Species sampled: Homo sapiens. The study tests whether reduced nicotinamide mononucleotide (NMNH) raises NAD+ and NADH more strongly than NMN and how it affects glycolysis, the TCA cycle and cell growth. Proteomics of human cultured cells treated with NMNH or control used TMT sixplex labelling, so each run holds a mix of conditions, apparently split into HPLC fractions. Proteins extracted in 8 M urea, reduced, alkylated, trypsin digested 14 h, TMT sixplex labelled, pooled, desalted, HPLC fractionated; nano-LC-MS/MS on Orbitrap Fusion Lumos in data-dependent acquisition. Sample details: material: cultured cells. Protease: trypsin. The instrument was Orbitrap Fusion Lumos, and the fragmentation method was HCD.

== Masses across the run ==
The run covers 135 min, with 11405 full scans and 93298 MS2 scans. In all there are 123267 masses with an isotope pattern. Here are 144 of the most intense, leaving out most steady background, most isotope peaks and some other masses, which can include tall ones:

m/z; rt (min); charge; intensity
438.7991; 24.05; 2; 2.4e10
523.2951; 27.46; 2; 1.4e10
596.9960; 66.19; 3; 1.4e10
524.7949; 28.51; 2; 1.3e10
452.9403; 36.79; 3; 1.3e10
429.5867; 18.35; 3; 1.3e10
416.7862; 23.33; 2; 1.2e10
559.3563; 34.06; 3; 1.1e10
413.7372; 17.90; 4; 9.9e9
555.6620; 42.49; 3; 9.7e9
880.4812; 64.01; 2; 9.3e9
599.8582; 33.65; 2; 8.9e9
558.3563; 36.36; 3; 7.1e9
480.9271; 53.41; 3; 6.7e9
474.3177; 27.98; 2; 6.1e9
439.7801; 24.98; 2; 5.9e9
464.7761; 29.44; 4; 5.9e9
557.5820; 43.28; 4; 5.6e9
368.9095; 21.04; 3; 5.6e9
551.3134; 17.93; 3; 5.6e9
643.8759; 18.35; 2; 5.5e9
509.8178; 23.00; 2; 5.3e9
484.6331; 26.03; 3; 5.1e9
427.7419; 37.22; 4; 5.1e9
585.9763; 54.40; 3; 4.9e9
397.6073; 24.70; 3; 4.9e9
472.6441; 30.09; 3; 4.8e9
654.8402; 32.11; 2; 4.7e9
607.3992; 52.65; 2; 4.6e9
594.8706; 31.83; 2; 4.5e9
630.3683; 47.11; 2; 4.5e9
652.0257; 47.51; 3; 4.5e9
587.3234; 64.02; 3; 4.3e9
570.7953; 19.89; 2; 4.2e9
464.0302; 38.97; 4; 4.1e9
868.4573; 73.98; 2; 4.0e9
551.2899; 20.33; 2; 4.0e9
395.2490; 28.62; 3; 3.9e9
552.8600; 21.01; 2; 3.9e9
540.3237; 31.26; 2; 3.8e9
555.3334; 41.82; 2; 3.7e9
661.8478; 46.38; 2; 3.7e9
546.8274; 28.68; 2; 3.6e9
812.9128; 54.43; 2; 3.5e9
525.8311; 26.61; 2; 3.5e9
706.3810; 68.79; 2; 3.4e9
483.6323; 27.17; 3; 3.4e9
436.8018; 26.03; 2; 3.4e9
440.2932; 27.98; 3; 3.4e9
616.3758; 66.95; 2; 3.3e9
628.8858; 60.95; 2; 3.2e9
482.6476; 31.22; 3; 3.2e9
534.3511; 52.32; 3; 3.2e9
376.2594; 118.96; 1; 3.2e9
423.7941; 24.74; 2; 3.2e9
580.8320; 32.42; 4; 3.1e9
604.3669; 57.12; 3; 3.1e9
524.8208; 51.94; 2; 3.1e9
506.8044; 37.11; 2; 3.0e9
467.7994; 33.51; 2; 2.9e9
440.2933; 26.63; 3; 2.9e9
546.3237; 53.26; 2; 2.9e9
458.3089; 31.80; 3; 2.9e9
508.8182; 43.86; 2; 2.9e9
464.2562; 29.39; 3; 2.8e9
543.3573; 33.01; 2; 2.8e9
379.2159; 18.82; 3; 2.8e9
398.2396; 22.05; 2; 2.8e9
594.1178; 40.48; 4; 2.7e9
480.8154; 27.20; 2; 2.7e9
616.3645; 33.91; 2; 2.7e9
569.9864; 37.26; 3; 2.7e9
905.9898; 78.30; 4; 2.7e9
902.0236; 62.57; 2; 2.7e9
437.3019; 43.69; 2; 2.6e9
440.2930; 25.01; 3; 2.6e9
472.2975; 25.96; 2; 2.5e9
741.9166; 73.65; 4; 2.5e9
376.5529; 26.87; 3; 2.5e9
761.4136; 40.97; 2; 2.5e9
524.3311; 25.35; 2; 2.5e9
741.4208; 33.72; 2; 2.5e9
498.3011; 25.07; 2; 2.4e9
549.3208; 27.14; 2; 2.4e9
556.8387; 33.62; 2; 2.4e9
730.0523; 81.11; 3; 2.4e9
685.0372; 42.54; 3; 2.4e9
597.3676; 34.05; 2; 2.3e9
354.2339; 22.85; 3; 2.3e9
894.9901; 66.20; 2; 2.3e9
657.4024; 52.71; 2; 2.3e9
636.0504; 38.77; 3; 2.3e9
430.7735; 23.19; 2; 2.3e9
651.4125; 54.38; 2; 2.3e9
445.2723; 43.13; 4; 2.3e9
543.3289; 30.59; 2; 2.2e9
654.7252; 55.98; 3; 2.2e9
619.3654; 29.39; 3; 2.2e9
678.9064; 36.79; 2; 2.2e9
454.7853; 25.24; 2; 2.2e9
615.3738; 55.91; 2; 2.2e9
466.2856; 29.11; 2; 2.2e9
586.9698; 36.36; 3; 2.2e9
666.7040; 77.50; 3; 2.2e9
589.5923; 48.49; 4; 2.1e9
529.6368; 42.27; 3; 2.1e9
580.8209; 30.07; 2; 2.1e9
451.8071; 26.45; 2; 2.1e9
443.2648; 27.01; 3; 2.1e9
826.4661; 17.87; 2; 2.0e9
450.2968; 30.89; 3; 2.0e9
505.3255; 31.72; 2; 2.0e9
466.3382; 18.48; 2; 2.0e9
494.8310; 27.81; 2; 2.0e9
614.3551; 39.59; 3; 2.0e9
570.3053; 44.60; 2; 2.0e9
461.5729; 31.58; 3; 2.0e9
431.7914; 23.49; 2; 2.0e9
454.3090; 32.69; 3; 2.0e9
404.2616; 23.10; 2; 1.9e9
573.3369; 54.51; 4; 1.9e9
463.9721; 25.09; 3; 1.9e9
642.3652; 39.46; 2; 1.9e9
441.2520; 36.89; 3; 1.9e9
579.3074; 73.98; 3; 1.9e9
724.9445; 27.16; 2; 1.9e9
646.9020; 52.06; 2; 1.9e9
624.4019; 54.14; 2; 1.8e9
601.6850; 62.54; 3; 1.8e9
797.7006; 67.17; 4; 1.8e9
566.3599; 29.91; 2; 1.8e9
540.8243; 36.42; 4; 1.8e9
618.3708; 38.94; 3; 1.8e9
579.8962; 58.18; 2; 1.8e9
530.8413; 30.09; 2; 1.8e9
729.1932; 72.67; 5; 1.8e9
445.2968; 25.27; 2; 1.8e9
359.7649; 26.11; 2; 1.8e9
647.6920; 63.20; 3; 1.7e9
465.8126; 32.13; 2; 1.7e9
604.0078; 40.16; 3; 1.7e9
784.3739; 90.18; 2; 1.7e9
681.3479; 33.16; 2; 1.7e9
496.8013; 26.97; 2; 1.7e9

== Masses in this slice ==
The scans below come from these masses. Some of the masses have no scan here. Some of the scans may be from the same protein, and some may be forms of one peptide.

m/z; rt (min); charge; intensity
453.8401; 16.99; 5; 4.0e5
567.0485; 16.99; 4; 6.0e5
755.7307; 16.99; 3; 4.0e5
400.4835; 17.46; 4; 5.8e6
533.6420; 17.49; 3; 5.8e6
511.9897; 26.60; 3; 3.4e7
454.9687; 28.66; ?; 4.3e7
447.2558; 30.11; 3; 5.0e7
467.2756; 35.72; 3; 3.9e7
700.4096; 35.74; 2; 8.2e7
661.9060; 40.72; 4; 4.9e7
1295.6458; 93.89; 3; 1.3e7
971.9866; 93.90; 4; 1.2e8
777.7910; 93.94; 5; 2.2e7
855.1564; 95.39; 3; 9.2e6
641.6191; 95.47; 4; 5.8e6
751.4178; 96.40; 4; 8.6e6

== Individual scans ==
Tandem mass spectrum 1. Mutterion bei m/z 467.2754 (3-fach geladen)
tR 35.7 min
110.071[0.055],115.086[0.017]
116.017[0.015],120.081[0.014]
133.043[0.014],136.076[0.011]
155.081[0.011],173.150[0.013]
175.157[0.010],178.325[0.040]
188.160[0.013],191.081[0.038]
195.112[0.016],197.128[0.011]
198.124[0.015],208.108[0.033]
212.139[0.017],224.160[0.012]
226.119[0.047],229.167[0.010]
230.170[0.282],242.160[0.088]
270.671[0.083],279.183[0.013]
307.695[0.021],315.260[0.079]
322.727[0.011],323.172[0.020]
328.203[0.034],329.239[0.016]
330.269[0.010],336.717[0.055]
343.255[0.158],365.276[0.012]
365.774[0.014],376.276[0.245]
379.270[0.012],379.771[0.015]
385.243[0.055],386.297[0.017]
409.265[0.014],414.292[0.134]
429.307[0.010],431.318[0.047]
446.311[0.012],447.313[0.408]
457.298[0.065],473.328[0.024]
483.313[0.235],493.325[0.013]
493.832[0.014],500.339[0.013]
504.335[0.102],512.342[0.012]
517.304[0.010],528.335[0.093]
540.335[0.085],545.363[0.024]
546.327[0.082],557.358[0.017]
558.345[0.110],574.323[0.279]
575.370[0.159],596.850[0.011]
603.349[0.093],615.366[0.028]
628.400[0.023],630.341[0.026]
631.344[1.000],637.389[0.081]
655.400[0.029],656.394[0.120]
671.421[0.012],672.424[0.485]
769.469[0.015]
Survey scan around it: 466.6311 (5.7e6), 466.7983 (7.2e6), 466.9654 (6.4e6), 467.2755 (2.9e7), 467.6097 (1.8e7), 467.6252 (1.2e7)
Ranking:
1) [+229.1629]-IAC[+57.0215]GPPQAK[+229.1629]: secure, 99%
From: Protein PRRC2C (PRRC2C, Q9Y520)
Labelled peaks: [(133.04, "imm C(cam)"), (155.08, "GP internal"), (195.11, "PP internal"), (198.12, "PQ-CO internal"), (224.16, "y2(2+)"), (226.12, "PQ internal"), (230.17, "cleaved tag"), (315.26, "a1"), (323.17, "PPQ internal"), (328.20, "y4-NH3(2+)"), (336.72, "y4(2+)"), (343.26, "b1"), (376.28, "y1"), (385.24, "y5(2+)"), (386.30, "a2"), (414.29, "b2"), (447.31, "y2"), (546.33, "a3"), (557.36, "y3-H2O"), (558.35, "y3-NH3"), (574.32, "b3"), (575.37, "y3"), (603.35, "a4"), (631.34, "b4"), (655.40, "y4-NH3"), (672.42, "y4")]
Looks chimeric with: [+229.1629]-VAGAQIQGAK[+229.1629], 3+, precursor 467.63. Ions: b3 457.30, y3 504.34, b4 528.34, b5 656.39

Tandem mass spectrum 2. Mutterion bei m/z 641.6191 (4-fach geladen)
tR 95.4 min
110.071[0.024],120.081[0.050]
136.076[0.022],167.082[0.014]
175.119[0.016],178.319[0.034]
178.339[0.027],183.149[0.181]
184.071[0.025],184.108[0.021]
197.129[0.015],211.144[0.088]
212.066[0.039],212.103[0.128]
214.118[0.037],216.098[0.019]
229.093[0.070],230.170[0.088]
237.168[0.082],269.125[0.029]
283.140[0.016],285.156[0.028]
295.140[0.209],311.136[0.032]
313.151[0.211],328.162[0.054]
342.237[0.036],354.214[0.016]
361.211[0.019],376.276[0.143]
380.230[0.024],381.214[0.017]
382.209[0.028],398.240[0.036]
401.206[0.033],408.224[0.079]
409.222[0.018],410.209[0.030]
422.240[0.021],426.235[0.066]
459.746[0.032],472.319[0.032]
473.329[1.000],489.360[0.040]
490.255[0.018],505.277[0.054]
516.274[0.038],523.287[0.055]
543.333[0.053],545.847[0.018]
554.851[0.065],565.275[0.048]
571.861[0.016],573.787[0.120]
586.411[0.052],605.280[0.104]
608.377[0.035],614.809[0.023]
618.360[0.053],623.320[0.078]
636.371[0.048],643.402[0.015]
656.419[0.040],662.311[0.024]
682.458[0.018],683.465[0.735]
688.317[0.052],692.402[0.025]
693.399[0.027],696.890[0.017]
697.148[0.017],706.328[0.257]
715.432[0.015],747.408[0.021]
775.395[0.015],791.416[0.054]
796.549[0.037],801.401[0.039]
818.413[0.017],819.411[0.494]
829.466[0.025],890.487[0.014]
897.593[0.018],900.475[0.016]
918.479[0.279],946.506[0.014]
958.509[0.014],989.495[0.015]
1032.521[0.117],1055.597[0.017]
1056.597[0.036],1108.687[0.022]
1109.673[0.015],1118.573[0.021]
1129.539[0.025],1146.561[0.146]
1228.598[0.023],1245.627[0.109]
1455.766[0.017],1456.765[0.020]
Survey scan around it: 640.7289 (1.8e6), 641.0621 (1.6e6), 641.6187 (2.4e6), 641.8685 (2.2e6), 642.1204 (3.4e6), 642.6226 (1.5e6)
Ranking:
1) [+229.1629]-MEDTLVNNVPLPNTLPLPK[+229.1629]: secure, 99%
From: Protein PRRC2C (PRRC2C, Q9Y520)
Labelled peaks: [(183.15, "PL-CO internal"), (184.11, "PN-CO internal"), (197.13, "VP internal"), (211.14, "PL internal"), (212.10, "PN internal"), (214.12, "VN internal"), (216.10, "NT internal"), (229.09, "NN internal"), (230.17, "cleaved tag"), (237.17, "y2(2+)"), (295.14, "PNT-H2O internal"), (313.15, "PNT internal"), (328.16, "VNN internal"), (342.24, "y4(2+)"), (361.21, "b1"), (376.28, "y1"), (422.24, "PLPN internal"), (426.24, "LPNT internal"), (473.33, "y2"), (490.26, "b2"), (523.29, "PLPNT internal"), (545.85, "y8-H2O(2+)"), (554.85, "y8(2+)"), (586.41, "y3"), (605.28, "b3"), (636.37, "PLPNTL internal"), (683.47, "y4"), (688.32, "b4-H2O"), (706.33, "b4"), (791.42, "a5"), (796.55, "y5"), (801.40, "b5-H2O"), (819.41, "b5"), (890.49, "a6"), (897.59, "y6"), (900.48, "b6-H2O"), (918.48, "b6"), (1032.52, "b7"), (1108.69, "y8"), (1118.57, "a8"), (1129.54, "b8-NH3"), (1146.56, "b8"), (1228.60, "b9-NH3"), (1245.63, "b9"), (1455.77, "b11"), (1456.77, "b11 13C")]

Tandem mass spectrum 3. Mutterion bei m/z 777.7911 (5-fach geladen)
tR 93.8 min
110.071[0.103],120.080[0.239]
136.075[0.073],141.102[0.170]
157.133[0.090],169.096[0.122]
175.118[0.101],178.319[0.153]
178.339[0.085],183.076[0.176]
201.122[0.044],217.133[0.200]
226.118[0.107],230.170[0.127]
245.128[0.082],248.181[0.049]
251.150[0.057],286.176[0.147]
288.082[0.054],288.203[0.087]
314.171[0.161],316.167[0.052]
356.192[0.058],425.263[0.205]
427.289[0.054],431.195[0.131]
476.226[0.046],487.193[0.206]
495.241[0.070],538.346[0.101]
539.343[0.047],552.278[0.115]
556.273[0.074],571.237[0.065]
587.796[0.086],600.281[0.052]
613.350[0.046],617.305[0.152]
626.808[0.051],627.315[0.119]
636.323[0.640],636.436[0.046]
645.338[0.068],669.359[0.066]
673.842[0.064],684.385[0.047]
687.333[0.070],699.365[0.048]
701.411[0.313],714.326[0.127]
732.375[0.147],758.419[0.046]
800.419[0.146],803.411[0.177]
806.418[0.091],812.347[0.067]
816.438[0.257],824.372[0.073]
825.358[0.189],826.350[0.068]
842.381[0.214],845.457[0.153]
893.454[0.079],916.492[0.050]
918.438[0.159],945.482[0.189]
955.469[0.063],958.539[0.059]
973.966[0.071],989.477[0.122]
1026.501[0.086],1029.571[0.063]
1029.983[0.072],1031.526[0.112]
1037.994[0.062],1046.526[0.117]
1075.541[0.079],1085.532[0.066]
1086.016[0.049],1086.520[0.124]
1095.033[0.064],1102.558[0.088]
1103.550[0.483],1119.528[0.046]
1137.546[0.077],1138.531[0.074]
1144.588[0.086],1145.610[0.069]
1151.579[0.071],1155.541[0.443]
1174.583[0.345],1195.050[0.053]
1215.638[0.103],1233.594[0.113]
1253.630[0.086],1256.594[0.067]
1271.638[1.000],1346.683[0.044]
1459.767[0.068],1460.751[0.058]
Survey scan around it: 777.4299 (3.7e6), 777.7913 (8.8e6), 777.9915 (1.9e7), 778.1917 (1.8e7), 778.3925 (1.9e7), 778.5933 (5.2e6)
Ranking:
1) [+42.0106]-SAIQNLHSFDPFADASK[+229.1629]GDDLLPAGTEDYIHIR: secure, 99%
From: Eukaryotic translation initiation factor 1 (EIF1, P41567)
Labelled peaks: [(110.07, "imm H"), (120.08, "imm F"), (136.08, "imm Y"), (141.10, "PA-CO internal"), (169.10, "PA internal"), (175.12, "y1"), (183.08, "b2-H2O"), (217.13, "PF-CO internal"), (226.12, "PAG internal"), (230.17, "cleaved tag"), (245.13, "PF internal"), (251.15, "LH internal"), (286.18, "a3"), (288.08, "GDD internal"), (288.20, "y2"), (314.17, "b3"), (316.17, "PFA internal"), (356.19, "IQN internal"), (425.26, "y3"), (431.20, "DPFA internal"), (487.19, "HSFD internal"), (538.35, "y4"), (552.28, "y9(2+)"), (556.27, "b5"), (571.24, "PAGTED internal"), (587.80, "y10(2+)"), (626.81, "b11(2+)"), (627.32, "y11-H2O(2+)"), (636.32, "y11(2+)"), (645.34, "K[+229.1629]GDD internal"), (669.36, "b6"), (684.39, "y5-NH3"), (701.41, "y5"), (806.42, "b7"), (816.44, "y6"), (893.45, "b8"), (945.48, "y7"), (1046.53, "y8"), (1085.53, "y9-H2O"), (1086.52, "y9-NH3"), (1103.55, "y9"), (1155.54, "b10"), (1174.58, "y10"), (1253.63, "y11-H2O"), (1271.64, "y11")]

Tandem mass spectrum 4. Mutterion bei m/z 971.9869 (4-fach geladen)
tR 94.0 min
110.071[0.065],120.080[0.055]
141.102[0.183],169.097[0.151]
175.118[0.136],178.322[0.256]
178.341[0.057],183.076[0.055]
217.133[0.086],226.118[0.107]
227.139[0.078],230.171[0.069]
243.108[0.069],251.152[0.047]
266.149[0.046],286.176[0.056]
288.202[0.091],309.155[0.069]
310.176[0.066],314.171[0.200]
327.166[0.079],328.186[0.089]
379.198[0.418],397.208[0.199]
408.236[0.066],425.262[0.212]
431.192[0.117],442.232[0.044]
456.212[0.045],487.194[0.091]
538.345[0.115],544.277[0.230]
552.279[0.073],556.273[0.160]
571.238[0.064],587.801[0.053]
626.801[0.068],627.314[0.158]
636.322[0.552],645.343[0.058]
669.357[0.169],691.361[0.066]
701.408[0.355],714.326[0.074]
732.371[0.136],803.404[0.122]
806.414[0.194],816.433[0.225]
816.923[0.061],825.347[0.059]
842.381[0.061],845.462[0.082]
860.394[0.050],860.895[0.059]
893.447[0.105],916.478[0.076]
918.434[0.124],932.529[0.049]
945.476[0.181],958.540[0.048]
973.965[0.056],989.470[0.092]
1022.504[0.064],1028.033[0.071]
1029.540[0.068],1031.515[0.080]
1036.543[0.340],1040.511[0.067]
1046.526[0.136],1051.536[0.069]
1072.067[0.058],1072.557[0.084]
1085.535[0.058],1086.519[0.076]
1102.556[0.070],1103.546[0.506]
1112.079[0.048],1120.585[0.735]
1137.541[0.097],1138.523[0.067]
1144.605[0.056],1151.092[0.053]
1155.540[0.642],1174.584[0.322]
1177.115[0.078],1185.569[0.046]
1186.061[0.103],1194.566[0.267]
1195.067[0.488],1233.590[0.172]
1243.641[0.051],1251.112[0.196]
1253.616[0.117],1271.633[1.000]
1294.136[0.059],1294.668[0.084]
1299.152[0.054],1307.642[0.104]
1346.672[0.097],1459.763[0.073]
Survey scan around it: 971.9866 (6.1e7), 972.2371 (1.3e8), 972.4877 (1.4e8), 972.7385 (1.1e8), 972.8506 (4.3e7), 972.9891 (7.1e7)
The same neutral mass as scan 3, in a different charge state and at about the same time. The peaks in common include that scan's y7, y8, y9, y9(2+), y10, y10(2+), y11 and y11(2+).
Ranking:
1) [+42.0106]-SAIQNLHSFDPFADASK[+229.1629]GDDLLPAGTEDYIHIR: secure, 99%
From: Eukaryotic translation initiation factor 1 (EIF1, P41567)
Labelled peaks: [(110.07, "imm H"), (120.08, "imm F"), (141.10, "PA-CO internal"), (169.10, "PA internal"), (175.12, "y1"), (183.08, "b2-H2O"), (226.12, "PAG internal"), (230.17, "cleaved tag"), (243.11, "QN internal"), (251.15, "LH internal"), (286.18, "a3"), (288.20, "y2"), (314.17, "b3"), (327.17, "PAGT internal"), (408.24, "y3-NH3"), (425.26, "y3"), (431.19, "DPFA internal"), (442.23, "b4"), (456.21, "PAGTE internal"), (487.19, "HSFD internal"), (538.35, "y4"), (552.28, "y9(2+)"), (556.27, "b5"), (571.24, "PAGTED internal"), (587.80, "y10(2+)"), (626.80, "b11(2+)"), (627.31, "y11-H2O(2+)"), (636.32, "y11(2+)"), (645.34, "K[+229.1629]GDD internal"), (669.36, "b6"), (701.41, "y5"), (806.41, "b7"), (816.43, "y6"), (893.45, "b8"), (945.48, "y7"), (1022.50, "b9-H2O"), (1040.51, "b9"), (1046.53, "y8"), (1085.54, "y9-H2O"), (1086.52, "y9-NH3"), (1103.55, "y9"), (1137.54, "b10-H2O"), (1138.52, "b10-NH3"), (1155.54, "b10"), (1174.58, "y10"), (1185.57, "b20-H2O(2+)"), (1186.06, "b20-NH3(2+)"), (1194.57, "b20(2+)"), (1195.07, "b20(2+) 13C"), (1243.64, "y21(2+)"), (1251.11, "b21(2+)"), (1253.62, "y11-H2O"), (1271.63, "y11"), (1307.64, "b22(2+)")]

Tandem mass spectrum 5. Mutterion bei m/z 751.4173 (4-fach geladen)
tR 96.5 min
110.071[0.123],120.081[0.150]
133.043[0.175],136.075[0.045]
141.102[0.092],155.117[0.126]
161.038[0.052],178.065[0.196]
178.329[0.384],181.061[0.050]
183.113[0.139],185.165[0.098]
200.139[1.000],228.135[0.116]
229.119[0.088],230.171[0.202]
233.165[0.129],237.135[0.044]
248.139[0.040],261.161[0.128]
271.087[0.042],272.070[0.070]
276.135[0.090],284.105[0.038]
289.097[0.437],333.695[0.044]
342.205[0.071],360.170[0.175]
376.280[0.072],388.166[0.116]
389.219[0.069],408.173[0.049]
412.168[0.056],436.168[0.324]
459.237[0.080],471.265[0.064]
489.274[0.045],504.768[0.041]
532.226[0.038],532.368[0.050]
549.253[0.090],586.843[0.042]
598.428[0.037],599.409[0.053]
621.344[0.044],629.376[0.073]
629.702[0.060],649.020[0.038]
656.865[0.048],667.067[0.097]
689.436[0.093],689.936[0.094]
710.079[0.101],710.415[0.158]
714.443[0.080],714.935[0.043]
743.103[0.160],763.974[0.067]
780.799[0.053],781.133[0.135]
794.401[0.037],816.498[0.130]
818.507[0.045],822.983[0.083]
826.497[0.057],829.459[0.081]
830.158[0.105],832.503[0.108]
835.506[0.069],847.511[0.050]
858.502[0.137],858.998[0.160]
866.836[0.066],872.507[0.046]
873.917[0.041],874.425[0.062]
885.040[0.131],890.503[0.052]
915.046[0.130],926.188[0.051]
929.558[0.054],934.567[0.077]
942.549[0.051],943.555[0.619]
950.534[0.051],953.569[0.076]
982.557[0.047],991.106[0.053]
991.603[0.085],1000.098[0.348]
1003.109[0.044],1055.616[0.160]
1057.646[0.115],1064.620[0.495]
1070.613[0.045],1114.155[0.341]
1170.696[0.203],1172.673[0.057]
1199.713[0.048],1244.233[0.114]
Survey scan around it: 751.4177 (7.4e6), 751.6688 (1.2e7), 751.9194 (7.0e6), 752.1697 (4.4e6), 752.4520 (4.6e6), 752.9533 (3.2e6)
Ranking:
1) NIC[+57.0215]QFLVEIGLAK[+229.1629]DDQLK[+229.1629]VHGF: secure, 99%
From: Eukaryotic translation initiation factor 1 (EIF1, P41567)
Labelled peaks: [(110.07, "imm H"), (120.08, "imm F"), (133.04, "imm C(cam)"), (200.14, "a2"), (228.14, "b2"), (229.12, "VE internal"), (230.17, "cleaved tag"), (233.17, "FL-CO internal"), (237.14, "VH internal"), (248.14, "QF-CO internal"), (261.16, "FL internal"), (276.14, "QF internal"), (289.10, "C[+57.0215]Q internal"), (342.21, "LVE internal"), (360.17, "y3"), (388.17, "b3"), (389.22, "QFL internal"), (436.17, "C[+57.0215]QF internal"), (459.24, "y4"), (489.27, "FLVE internal"), (549.25, "IC[+57.0215]QF internal"), (586.84, "y8(2+)"), (599.41, "QLK[+229.1629] internal"), (629.38, "y13(3+)"), (667.07, "y14(3+)"), (710.08, "y15(3+)"), (710.42, "y15(3+) 13C"), (714.44, "DQLK[+229.1629] internal"), (743.10, "y16(3+)"), (780.80, "y17(3+)"), (781.13, "y17(3+) 13C"), (816.50, "y5"), (822.98, "y10(2+)"), (858.50, "b13(2+)"), (859.00, "b13(2+) 13C"), (872.51, "y19(3+)"), (915.05, "y12(2+)"), (943.56, "y13(2+)"), (991.11, "y14-H2O(2+)"), (991.60, "y14-H2O(2+) 13C"), (1000.10, "y14(2+)"), (1055.62, "y15-H2O(2+)"), (1057.65, "y7"), (1064.62, "y15(2+)"), (1114.16, "y16(2+)"), (1170.70, "y17(2+)"), (1172.67, "y8"), (1244.23, "y18(2+)")]

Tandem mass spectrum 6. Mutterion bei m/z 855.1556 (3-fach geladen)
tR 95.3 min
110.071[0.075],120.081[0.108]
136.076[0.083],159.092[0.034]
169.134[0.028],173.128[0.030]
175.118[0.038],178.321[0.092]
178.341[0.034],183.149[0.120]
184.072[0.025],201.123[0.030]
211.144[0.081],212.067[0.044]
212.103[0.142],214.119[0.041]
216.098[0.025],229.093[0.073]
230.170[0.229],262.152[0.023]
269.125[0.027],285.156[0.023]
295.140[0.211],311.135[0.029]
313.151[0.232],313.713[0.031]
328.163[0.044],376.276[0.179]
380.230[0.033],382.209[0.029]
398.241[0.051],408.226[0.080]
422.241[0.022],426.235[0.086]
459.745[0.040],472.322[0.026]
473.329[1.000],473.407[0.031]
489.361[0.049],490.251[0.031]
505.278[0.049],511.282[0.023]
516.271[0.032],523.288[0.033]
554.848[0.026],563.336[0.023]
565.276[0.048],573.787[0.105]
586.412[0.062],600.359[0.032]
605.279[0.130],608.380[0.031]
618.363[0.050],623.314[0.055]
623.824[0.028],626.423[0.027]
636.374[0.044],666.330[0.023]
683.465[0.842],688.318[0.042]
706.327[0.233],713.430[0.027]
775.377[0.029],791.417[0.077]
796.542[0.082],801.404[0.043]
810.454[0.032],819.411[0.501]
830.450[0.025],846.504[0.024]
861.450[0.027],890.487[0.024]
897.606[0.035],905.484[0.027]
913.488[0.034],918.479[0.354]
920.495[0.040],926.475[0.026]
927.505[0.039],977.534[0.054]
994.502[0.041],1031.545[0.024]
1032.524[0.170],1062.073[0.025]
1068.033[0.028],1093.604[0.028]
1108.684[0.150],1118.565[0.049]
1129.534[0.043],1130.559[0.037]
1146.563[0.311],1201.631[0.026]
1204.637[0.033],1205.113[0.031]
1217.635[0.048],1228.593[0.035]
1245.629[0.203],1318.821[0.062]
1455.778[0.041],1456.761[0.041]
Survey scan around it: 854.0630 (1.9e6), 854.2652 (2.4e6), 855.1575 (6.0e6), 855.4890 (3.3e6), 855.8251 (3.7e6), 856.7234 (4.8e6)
The same neutral mass as scan 2, at another charge and at about the same time. Shared peaks include scan 2's y1, y2, y3, y4, y5, y6, y8 and y8(2+).
Ranking:
1) [+229.1629]-MEDTLVNNVPLPNTLPLPK[+229.1629]: secure, 99%
From: Protein PRRC2C (PRRC2C, Q9Y520)
Labelled peaks: [(183.15, "PL-CO internal"), (211.14, "PL internal"), (212.10, "PN internal"), (214.12, "VN internal"), (216.10, "NT internal"), (229.09, "NN internal"), (230.17, "cleaved tag"), (295.14, "PNT-H2O internal"), (313.15, "PNT internal"), (328.16, "VNN internal"), (376.28, "y1"), (422.24, "PLPN internal"), (426.24, "LPNT internal"), (473.33, "y2"), (490.25, "b2"), (523.29, "PLPNT internal"), (554.85, "y8(2+)"), (586.41, "y3"), (605.28, "b3"), (636.37, "PLPNTL internal"), (683.47, "y4"), (688.32, "b4-H2O"), (706.33, "b4"), (791.42, "a5"), (796.54, "y5"), (801.40, "b5-H2O"), (819.41, "b5"), (890.49, "a6"), (897.61, "y6"), (918.48, "b6"), (1032.52, "b7"), (1093.60, "y18-NH3(2+)"), (1108.68, "y8"), (1118.57, "a8"), (1129.53, "b8-NH3"), (1146.56, "b8"), (1217.64, "a9"), (1228.59, "b9-NH3"), (1245.63, "b9"), (1318.82, "y10"), (1455.78, "b11")]

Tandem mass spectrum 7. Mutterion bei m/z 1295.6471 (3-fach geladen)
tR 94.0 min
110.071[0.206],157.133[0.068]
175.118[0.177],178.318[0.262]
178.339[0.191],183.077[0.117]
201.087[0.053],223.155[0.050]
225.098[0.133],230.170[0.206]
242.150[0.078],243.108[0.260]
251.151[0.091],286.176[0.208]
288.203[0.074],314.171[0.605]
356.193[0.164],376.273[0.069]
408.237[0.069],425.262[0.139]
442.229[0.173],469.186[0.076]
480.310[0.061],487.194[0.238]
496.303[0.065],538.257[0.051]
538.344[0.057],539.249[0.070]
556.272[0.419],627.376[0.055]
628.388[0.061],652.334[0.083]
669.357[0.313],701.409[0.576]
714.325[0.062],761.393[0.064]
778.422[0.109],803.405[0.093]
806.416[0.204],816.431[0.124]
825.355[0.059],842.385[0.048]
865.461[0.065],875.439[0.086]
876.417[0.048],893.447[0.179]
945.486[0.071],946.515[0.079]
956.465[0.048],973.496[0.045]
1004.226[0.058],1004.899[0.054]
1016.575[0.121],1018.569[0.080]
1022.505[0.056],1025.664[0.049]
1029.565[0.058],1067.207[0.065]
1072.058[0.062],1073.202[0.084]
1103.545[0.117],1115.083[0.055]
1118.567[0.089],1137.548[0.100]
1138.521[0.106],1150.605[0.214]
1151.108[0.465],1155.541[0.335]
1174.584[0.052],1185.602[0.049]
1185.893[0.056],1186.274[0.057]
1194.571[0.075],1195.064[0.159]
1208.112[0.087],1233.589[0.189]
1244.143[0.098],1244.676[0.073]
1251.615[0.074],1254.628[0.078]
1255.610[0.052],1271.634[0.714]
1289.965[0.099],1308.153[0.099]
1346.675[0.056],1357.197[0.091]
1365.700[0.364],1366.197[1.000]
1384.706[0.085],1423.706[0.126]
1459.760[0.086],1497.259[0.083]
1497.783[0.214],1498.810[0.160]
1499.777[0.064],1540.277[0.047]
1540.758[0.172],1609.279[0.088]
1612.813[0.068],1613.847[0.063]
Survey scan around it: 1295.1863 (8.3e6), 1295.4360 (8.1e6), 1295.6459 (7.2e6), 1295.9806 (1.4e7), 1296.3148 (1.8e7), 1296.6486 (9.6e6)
Same neutral mass as scan 3, at another charge and at about the same time. Recurring here: that scan's y3, y4, y5, y6, y7, y9, y10 and y11.
Ranking:
1) [+42.0106]-SAIQNLHSFDPFADASK[+229.1629]GDDLLPAGTEDYIHIR: secure, 99%
From: Eukaryotic translation initiation factor 1 (EIF1, P41567)
Labelled peaks: [(110.07, "imm H"), (175.12, "y1"), (183.08, "b2-H2O"), (201.09, "b2"), (223.16, "LH-CO internal"), (225.10, "HS internal"), (230.17, "cleaved tag"), (242.15, "IQ internal"), (243.11, "QN internal"), (251.15, "LH internal"), (286.18, "a3"), (288.20, "y2"), (314.17, "b3"), (356.19, "IQN internal"), (408.24, "y3-NH3"), (425.26, "y3"), (442.23, "b4"), (487.19, "HSFD internal"), (538.26, "b5-H2O"), (538.34, "y4"), (539.25, "b5-NH3"), (556.27, "b5"), (652.33, "b6-NH3"), (669.36, "b6"), (701.41, "y5"), (778.42, "a7"), (806.42, "b7"), (816.43, "y6"), (875.44, "b8-H2O"), (876.42, "b8-NH3"), (893.45, "b8"), (945.49, "y7"), (1022.51, "b9-H2O"), (1103.55, "y9"), (1115.08, "y18(2+)"), (1138.52, "b10-NH3"), (1150.61, "y19(2+)"), (1151.11, "y19(2+) 13C"), (1155.54, "b10"), (1174.58, "y10"), (1194.57, "b20(2+)"), (1195.06, "b20(2+) 13C"), (1208.11, "y20(2+)"), (1271.63, "y11"), (1289.97, "precursor-NH3(3+)"), (1357.20, "y23-NH3(2+)"), (1365.70, "y23(2+)"), (1366.20, "y23(2+) 13C"), (1540.28, "y26(2+)")]

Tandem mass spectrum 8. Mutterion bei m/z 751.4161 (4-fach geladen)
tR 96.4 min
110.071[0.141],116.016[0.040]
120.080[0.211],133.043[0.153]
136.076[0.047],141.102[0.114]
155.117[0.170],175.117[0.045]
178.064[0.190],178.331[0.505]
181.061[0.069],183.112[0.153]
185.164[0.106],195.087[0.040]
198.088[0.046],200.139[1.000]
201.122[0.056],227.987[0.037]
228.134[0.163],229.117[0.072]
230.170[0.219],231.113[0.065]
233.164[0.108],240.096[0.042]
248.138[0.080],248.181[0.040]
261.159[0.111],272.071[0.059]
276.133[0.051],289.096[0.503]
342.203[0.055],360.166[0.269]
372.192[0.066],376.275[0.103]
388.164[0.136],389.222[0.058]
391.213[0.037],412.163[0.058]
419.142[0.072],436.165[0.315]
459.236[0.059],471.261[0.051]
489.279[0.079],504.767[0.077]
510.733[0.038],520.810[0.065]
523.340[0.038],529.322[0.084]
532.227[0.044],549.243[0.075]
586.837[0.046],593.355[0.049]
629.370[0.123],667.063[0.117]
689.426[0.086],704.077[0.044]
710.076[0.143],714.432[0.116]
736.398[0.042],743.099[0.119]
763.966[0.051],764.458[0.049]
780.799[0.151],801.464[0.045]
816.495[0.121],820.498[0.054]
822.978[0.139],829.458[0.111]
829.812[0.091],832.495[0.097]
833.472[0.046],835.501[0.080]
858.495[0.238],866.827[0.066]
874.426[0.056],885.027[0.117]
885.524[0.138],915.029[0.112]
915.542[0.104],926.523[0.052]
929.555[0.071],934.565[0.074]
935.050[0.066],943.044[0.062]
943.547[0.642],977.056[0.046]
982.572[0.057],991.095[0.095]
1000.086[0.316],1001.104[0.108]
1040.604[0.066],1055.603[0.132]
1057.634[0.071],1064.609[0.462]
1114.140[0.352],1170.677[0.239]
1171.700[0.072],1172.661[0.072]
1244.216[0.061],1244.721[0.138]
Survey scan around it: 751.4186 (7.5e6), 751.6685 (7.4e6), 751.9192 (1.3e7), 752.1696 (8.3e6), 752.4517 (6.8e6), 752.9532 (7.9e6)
The same precursor as scan 5 and at about the same time. Shared peaks include scan 5's y14(3+), y15(2+), y15(3+), y16(2+), y16(3+), y17(2+), y17(3+) and y18(2+).
Ranking:
1) NIC[+57.0215]QFLVEIGLAK[+229.1629]DDQLK[+229.1629]VHGF: secure, 99%
From: Eukaryotic translation initiation factor 1 (EIF1, P41567)
Labelled peaks: [(110.07, "imm H"), (120.08, "imm F"), (133.04, "imm C(cam)"), (195.09, "HG internal"), (200.14, "a2"), (201.12, "VE-CO internal"), (228.13, "b2"), (229.12, "VE internal"), (230.17, "cleaved tag"), (233.16, "FL-CO internal"), (248.14, "QF-CO internal"), (261.16, "FL internal"), (276.13, "QF internal"), (289.10, "C[+57.0215]Q internal"), (342.20, "LVE internal"), (360.17, "y3"), (388.16, "b3"), (436.17, "C[+57.0215]QF internal"), (459.24, "y4"), (520.81, "y7-NH3(2+)"), (529.32, "y7(2+)"), (586.84, "y8(2+)"), (629.37, "y13(3+)"), (667.06, "y14(3+)"), (710.08, "y15(3+)"), (714.43, "DQLK[+229.1629] internal"), (743.10, "y16(3+)"), (780.80, "y17(3+)"), (816.50, "y5"), (822.98, "y10(2+)"), (829.81, "y18(3+)"), (858.50, "b13(2+)"), (915.03, "y12(2+)"), (935.05, "y13-NH3(2+)"), (943.55, "y13(2+)"), (991.10, "y14-H2O(2+)"), (1000.09, "y14(2+)"), (1040.60, "y7-NH3"), (1055.60, "y15-H2O(2+)"), (1057.63, "y7"), (1064.61, "y15(2+)"), (1114.14, "y16(2+)"), (1170.68, "y17(2+)"), (1172.66, "y8"), (1244.22, "y18(2+)"), (1244.72, "y18(2+) 13C")]

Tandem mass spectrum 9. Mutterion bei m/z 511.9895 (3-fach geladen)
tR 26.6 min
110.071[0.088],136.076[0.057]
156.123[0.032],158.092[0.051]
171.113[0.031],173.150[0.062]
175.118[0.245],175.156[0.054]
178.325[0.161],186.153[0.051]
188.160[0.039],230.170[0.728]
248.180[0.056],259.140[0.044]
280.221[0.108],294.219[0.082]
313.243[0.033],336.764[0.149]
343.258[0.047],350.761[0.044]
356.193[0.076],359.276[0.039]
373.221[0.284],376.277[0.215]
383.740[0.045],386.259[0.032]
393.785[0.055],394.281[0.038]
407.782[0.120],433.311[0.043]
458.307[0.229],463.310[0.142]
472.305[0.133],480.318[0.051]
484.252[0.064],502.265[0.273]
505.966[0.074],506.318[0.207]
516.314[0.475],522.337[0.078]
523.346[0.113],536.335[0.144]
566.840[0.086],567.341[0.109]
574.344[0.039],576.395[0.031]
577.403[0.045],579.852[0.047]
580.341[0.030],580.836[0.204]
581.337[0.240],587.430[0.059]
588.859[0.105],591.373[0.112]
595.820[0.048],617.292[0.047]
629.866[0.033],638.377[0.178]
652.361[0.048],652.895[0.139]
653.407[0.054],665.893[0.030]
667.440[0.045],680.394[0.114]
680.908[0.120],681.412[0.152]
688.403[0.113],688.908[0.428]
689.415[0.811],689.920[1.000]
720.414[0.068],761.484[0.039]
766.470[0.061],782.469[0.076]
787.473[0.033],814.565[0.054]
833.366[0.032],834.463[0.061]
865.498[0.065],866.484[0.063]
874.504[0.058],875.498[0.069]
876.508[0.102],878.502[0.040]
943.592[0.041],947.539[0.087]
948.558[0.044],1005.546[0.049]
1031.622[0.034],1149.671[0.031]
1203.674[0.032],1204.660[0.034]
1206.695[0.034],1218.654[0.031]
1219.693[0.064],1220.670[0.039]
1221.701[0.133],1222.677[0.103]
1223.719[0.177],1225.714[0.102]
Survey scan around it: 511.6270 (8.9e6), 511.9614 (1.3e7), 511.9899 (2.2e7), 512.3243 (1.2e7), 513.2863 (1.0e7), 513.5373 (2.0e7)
Ranking:
1) [+229.1629]-K[+229.1629]LNEQSK[+229.1629]: probable, 90%
From: Chromosome-associated kinesin KIF4A (KIF4A, O95239) (or a close relative)
Labelled peaks: [(230.17, "cleaved tag"), (294.22, "b1(2+)"), (350.76, "b2(2+)"), (376.28, "y1"), (407.78, "b3(2+)"), (463.31, "y2"), (472.31, "b4(2+)"), (506.32, "precursor-NH3(3+)"), (536.34, "b5(2+)"), (574.34, "y3-NH3"), (579.85, "b6(2+)"), (587.43, "b1"), (591.37, "y3"), (720.41, "y4"), (814.57, "b3"), (834.46, "y5"), (943.59, "b4"), (947.54, "y6")]
Looks chimeric with: [+229.1629]-LK[+229.1629]SEDEPTR, 3+, precursor 511.63. Ions: y1 175.12, y3 373.22, y4 502.27, y5 617.29, y7 833.37, b5 1031.62

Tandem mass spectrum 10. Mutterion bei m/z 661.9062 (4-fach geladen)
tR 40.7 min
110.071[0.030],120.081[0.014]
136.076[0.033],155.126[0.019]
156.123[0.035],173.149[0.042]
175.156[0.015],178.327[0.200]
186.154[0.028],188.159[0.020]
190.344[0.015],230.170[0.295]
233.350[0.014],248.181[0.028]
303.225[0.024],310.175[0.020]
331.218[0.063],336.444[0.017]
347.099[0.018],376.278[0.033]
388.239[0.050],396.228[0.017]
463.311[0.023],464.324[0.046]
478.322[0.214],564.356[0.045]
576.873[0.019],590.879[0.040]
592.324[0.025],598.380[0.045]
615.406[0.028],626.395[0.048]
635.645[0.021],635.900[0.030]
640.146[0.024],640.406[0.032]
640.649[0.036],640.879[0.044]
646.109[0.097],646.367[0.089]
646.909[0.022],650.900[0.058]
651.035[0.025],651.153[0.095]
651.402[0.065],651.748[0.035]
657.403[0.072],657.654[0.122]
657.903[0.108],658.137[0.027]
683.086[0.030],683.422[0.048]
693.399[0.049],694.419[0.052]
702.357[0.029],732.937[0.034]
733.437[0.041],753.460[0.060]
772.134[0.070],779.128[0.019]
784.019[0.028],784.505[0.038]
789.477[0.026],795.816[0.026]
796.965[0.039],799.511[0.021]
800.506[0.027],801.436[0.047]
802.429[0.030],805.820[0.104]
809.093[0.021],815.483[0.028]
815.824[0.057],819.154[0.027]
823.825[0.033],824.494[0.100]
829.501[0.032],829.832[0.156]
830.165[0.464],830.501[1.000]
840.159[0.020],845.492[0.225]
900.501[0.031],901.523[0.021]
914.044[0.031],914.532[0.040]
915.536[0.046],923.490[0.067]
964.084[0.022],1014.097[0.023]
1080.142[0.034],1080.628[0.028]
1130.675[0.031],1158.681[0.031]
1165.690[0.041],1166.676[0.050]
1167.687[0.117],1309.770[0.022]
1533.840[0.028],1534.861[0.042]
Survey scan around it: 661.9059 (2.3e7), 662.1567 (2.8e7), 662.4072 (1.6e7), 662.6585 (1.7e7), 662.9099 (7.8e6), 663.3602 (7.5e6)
Ranking:
1) [+229.1629]-TGPIK[+229.1629]PQAIK[+229.1629]TEETK[+229.1629]S: secure, 99%
From: Protein PRRC2C (PRRC2C, Q9Y520)
Labelled peaks: [(230.17, "cleaved tag"), (303.23, "a1"), (331.22, "b1"), (388.24, "b2"), (463.31, "y2"), (478.32, "b5(2+)"), (564.36, "y3"), (590.88, "b7(2+)"), (598.38, "b4"), (626.40, "b8(2+)"), (640.88, "y7(2+)"), (651.40, "b12(3+)"), (657.40, "precursor-H2O(4+)"), (657.65, "precursor-NH3(4+)"), (657.90, "precursor-NH3(4+) 13C"), (683.09, "y12(3+)"), (683.42, "y12(3+) 13C"), (693.40, "y4"), (694.42, "b13(3+)"), (732.94, "y9(2+)"), (733.44, "y9(2+) 13C"), (772.13, "y15(3+)"), (796.97, "y10(2+)"), (845.49, "y11(2+)"), (923.49, "y6")]

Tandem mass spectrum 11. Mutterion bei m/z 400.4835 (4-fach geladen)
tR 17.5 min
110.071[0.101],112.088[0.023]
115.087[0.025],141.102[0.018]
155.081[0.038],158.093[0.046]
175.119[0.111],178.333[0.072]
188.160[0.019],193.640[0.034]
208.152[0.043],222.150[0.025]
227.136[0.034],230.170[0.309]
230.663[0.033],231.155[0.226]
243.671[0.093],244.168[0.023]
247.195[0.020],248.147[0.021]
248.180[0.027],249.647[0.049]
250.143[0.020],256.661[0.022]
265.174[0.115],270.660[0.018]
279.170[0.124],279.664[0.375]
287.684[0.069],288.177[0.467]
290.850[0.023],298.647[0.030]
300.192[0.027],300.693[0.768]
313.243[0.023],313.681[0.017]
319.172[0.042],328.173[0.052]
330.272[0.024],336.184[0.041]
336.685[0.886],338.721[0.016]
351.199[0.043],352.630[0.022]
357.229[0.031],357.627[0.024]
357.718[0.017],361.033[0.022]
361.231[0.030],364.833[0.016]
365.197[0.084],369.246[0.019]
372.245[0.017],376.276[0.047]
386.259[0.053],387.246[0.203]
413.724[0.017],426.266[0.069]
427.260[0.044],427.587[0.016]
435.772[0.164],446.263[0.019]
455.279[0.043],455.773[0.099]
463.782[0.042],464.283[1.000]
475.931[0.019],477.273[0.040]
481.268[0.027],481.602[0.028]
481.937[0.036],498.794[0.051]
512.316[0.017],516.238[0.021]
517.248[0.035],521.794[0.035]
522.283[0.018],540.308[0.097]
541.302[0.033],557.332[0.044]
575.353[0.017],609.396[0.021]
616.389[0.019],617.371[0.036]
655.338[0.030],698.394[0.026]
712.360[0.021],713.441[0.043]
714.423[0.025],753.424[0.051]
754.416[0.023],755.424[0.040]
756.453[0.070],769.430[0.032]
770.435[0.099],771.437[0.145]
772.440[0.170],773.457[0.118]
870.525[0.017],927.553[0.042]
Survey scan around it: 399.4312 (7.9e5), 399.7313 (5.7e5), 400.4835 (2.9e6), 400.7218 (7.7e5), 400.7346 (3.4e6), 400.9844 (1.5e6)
Ranking:
1) [+229.1629]-RGNN[+0.9840]GPPK[+229.1629]SGR: secure, 99%
From: Protein PRRC2C (PRRC2C, Q9Y520)
Labelled peaks: [(112.09, "imm R-NH3"), (155.08, "GP internal"), (158.09, "y1-NH3"), (175.12, "y1"), (193.64, "b1(2+)"), (222.15, "b2(2+)"), (230.17, "cleaved tag"), (270.66, "b3-NH3(2+)"), (279.17, "b3(2+)"), (290.85, "y6(3+)"), (319.17, "y3"), (328.17, "b4-NH3(2+)"), (336.69, "b4(2+)"), (338.72, "y4(2+)"), (365.20, "b5(2+)"), (387.25, "y5(2+)"), (413.72, "b6(2+)"), (426.27, "b2-NH3"), (427.26, "y6-NH3(2+)"), (427.59, "b8(3+)"), (435.77, "y6(2+)"), (455.28, "y7-H2O(2+)"), (455.77, "y7-NH3(2+)"), (464.28, "y7(2+)"), (521.79, "y8(2+)"), (540.31, "b3-NH3"), (557.33, "b3"), (609.40, "GPPK[+229.1629] internal"), (655.34, "b4-NH3"), (712.36, "b5-NH3"), (756.45, "y5-NH3"), (870.53, "y6"), (927.55, "y7")]

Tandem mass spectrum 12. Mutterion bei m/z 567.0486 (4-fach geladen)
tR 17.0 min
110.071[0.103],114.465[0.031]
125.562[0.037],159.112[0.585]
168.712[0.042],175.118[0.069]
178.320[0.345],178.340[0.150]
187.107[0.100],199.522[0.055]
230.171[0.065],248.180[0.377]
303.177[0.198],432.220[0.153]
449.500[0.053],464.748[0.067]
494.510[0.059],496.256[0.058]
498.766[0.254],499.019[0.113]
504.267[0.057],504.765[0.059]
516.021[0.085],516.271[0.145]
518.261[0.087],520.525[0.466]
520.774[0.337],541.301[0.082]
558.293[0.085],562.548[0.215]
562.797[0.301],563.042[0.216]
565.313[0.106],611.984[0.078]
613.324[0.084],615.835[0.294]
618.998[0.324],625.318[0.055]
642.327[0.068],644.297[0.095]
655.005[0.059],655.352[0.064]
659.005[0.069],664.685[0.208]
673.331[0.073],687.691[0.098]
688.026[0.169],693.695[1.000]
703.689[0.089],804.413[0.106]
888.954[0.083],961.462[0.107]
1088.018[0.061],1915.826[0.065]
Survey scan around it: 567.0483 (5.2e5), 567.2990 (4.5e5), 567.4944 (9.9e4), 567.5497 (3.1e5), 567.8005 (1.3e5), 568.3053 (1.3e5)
Ranking:
1) [+229.1629]-SVSHGSNHTQK[+229.1629]PDEQR: probable, 90%
From: Protein PRRC2C (PRRC2C, Q9Y520)
Labelled peaks: [(110.07, "imm H"), (175.12, "y1"), (230.17, "cleaved tag"), (303.18, "y2"), (432.22, "y3"), (518.26, "b8(2+)"), (541.30, "b11(3+)"), (562.55, "precursor-H2O(4+)"), (562.80, "precursor-NH3(4+)"), (565.31, "y7(2+)"), (611.98, "b13(3+)"), (615.84, "y8(2+)"), (644.30, "y5"), (655.01, "b14(3+)"), (804.41, "y12-H2O(2+)")]

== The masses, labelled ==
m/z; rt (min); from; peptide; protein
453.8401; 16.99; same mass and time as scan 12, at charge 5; [+229.1629]-SVSHGSNHTQK[+229.1629]PDEQR; PRRC2C
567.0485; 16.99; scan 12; [+229.1629]-SVSHGSNHTQK[+229.1629]PDEQR; PRRC2C
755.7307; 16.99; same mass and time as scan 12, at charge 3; [+229.1629]-SVSHGSNHTQK[+229.1629]PDEQR; PRRC2C
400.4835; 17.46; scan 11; [+229.1629]-RGNN[+0.9840]GPPK[+229.1629]SGR; PRRC2C
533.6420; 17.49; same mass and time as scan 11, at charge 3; [+229.1629]-RGNN[+0.9840]GPPK[+229.1629]SGR; PRRC2C
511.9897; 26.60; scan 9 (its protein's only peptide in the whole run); [+229.1629]-K[+229.1629]LNEQSK[+229.1629]; KIF4A (or a close relative) (rests on one peptide)
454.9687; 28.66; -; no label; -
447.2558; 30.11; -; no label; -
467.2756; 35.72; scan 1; [+229.1629]-IAC[+57.0215]GPPQAK[+229.1629]; PRRC2C
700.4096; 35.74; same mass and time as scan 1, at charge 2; [+229.1629]-IAC[+57.0215]GPPQAK[+229.1629]; PRRC2C
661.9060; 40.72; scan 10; [+229.1629]-TGPIK[+229.1629]PQAIK[+229.1629]TEETK[+229.1629]S; PRRC2C
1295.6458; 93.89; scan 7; [+42.0106]-SAIQNLHSFDPFADASK[+229.1629]GDDLLPAGTEDYIHIR; EIF1
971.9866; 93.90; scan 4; [+42.0106]-SAIQNLHSFDPFADASK[+229.1629]GDDLLPAGTEDYIHIR; EIF1
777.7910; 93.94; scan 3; [+42.0106]-SAIQNLHSFDPFADASK[+229.1629]GDDLLPAGTEDYIHIR; EIF1
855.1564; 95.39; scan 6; [+229.1629]-MEDTLVNNVPLPNTLPLPK[+229.1629]; PRRC2C
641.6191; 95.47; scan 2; [+229.1629]-MEDTLVNNVPLPNTLPLPK[+229.1629]; PRRC2C
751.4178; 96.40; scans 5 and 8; NIC[+57.0215]QFLVEIGLAK[+229.1629]DDQLK[+229.1629]VHGF; EIF1

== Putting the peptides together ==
- Scans 1, 2, 6, 10, 11 and 12: 5 peptides of Protein PRRC2C (PRRC2C, Q9Y520). These scans cover residues 221-229, 924-939, 1555-1565, 2208-2226 and 2881-2896 of its 2896 residues.
- Scans 3, 4, 5, 7 and 8: 2 peptides of Eukaryotic translation initiation factor 1 (EIF1, P41567). These scans cover residues 2-34 and 92-113 of its 113 residues.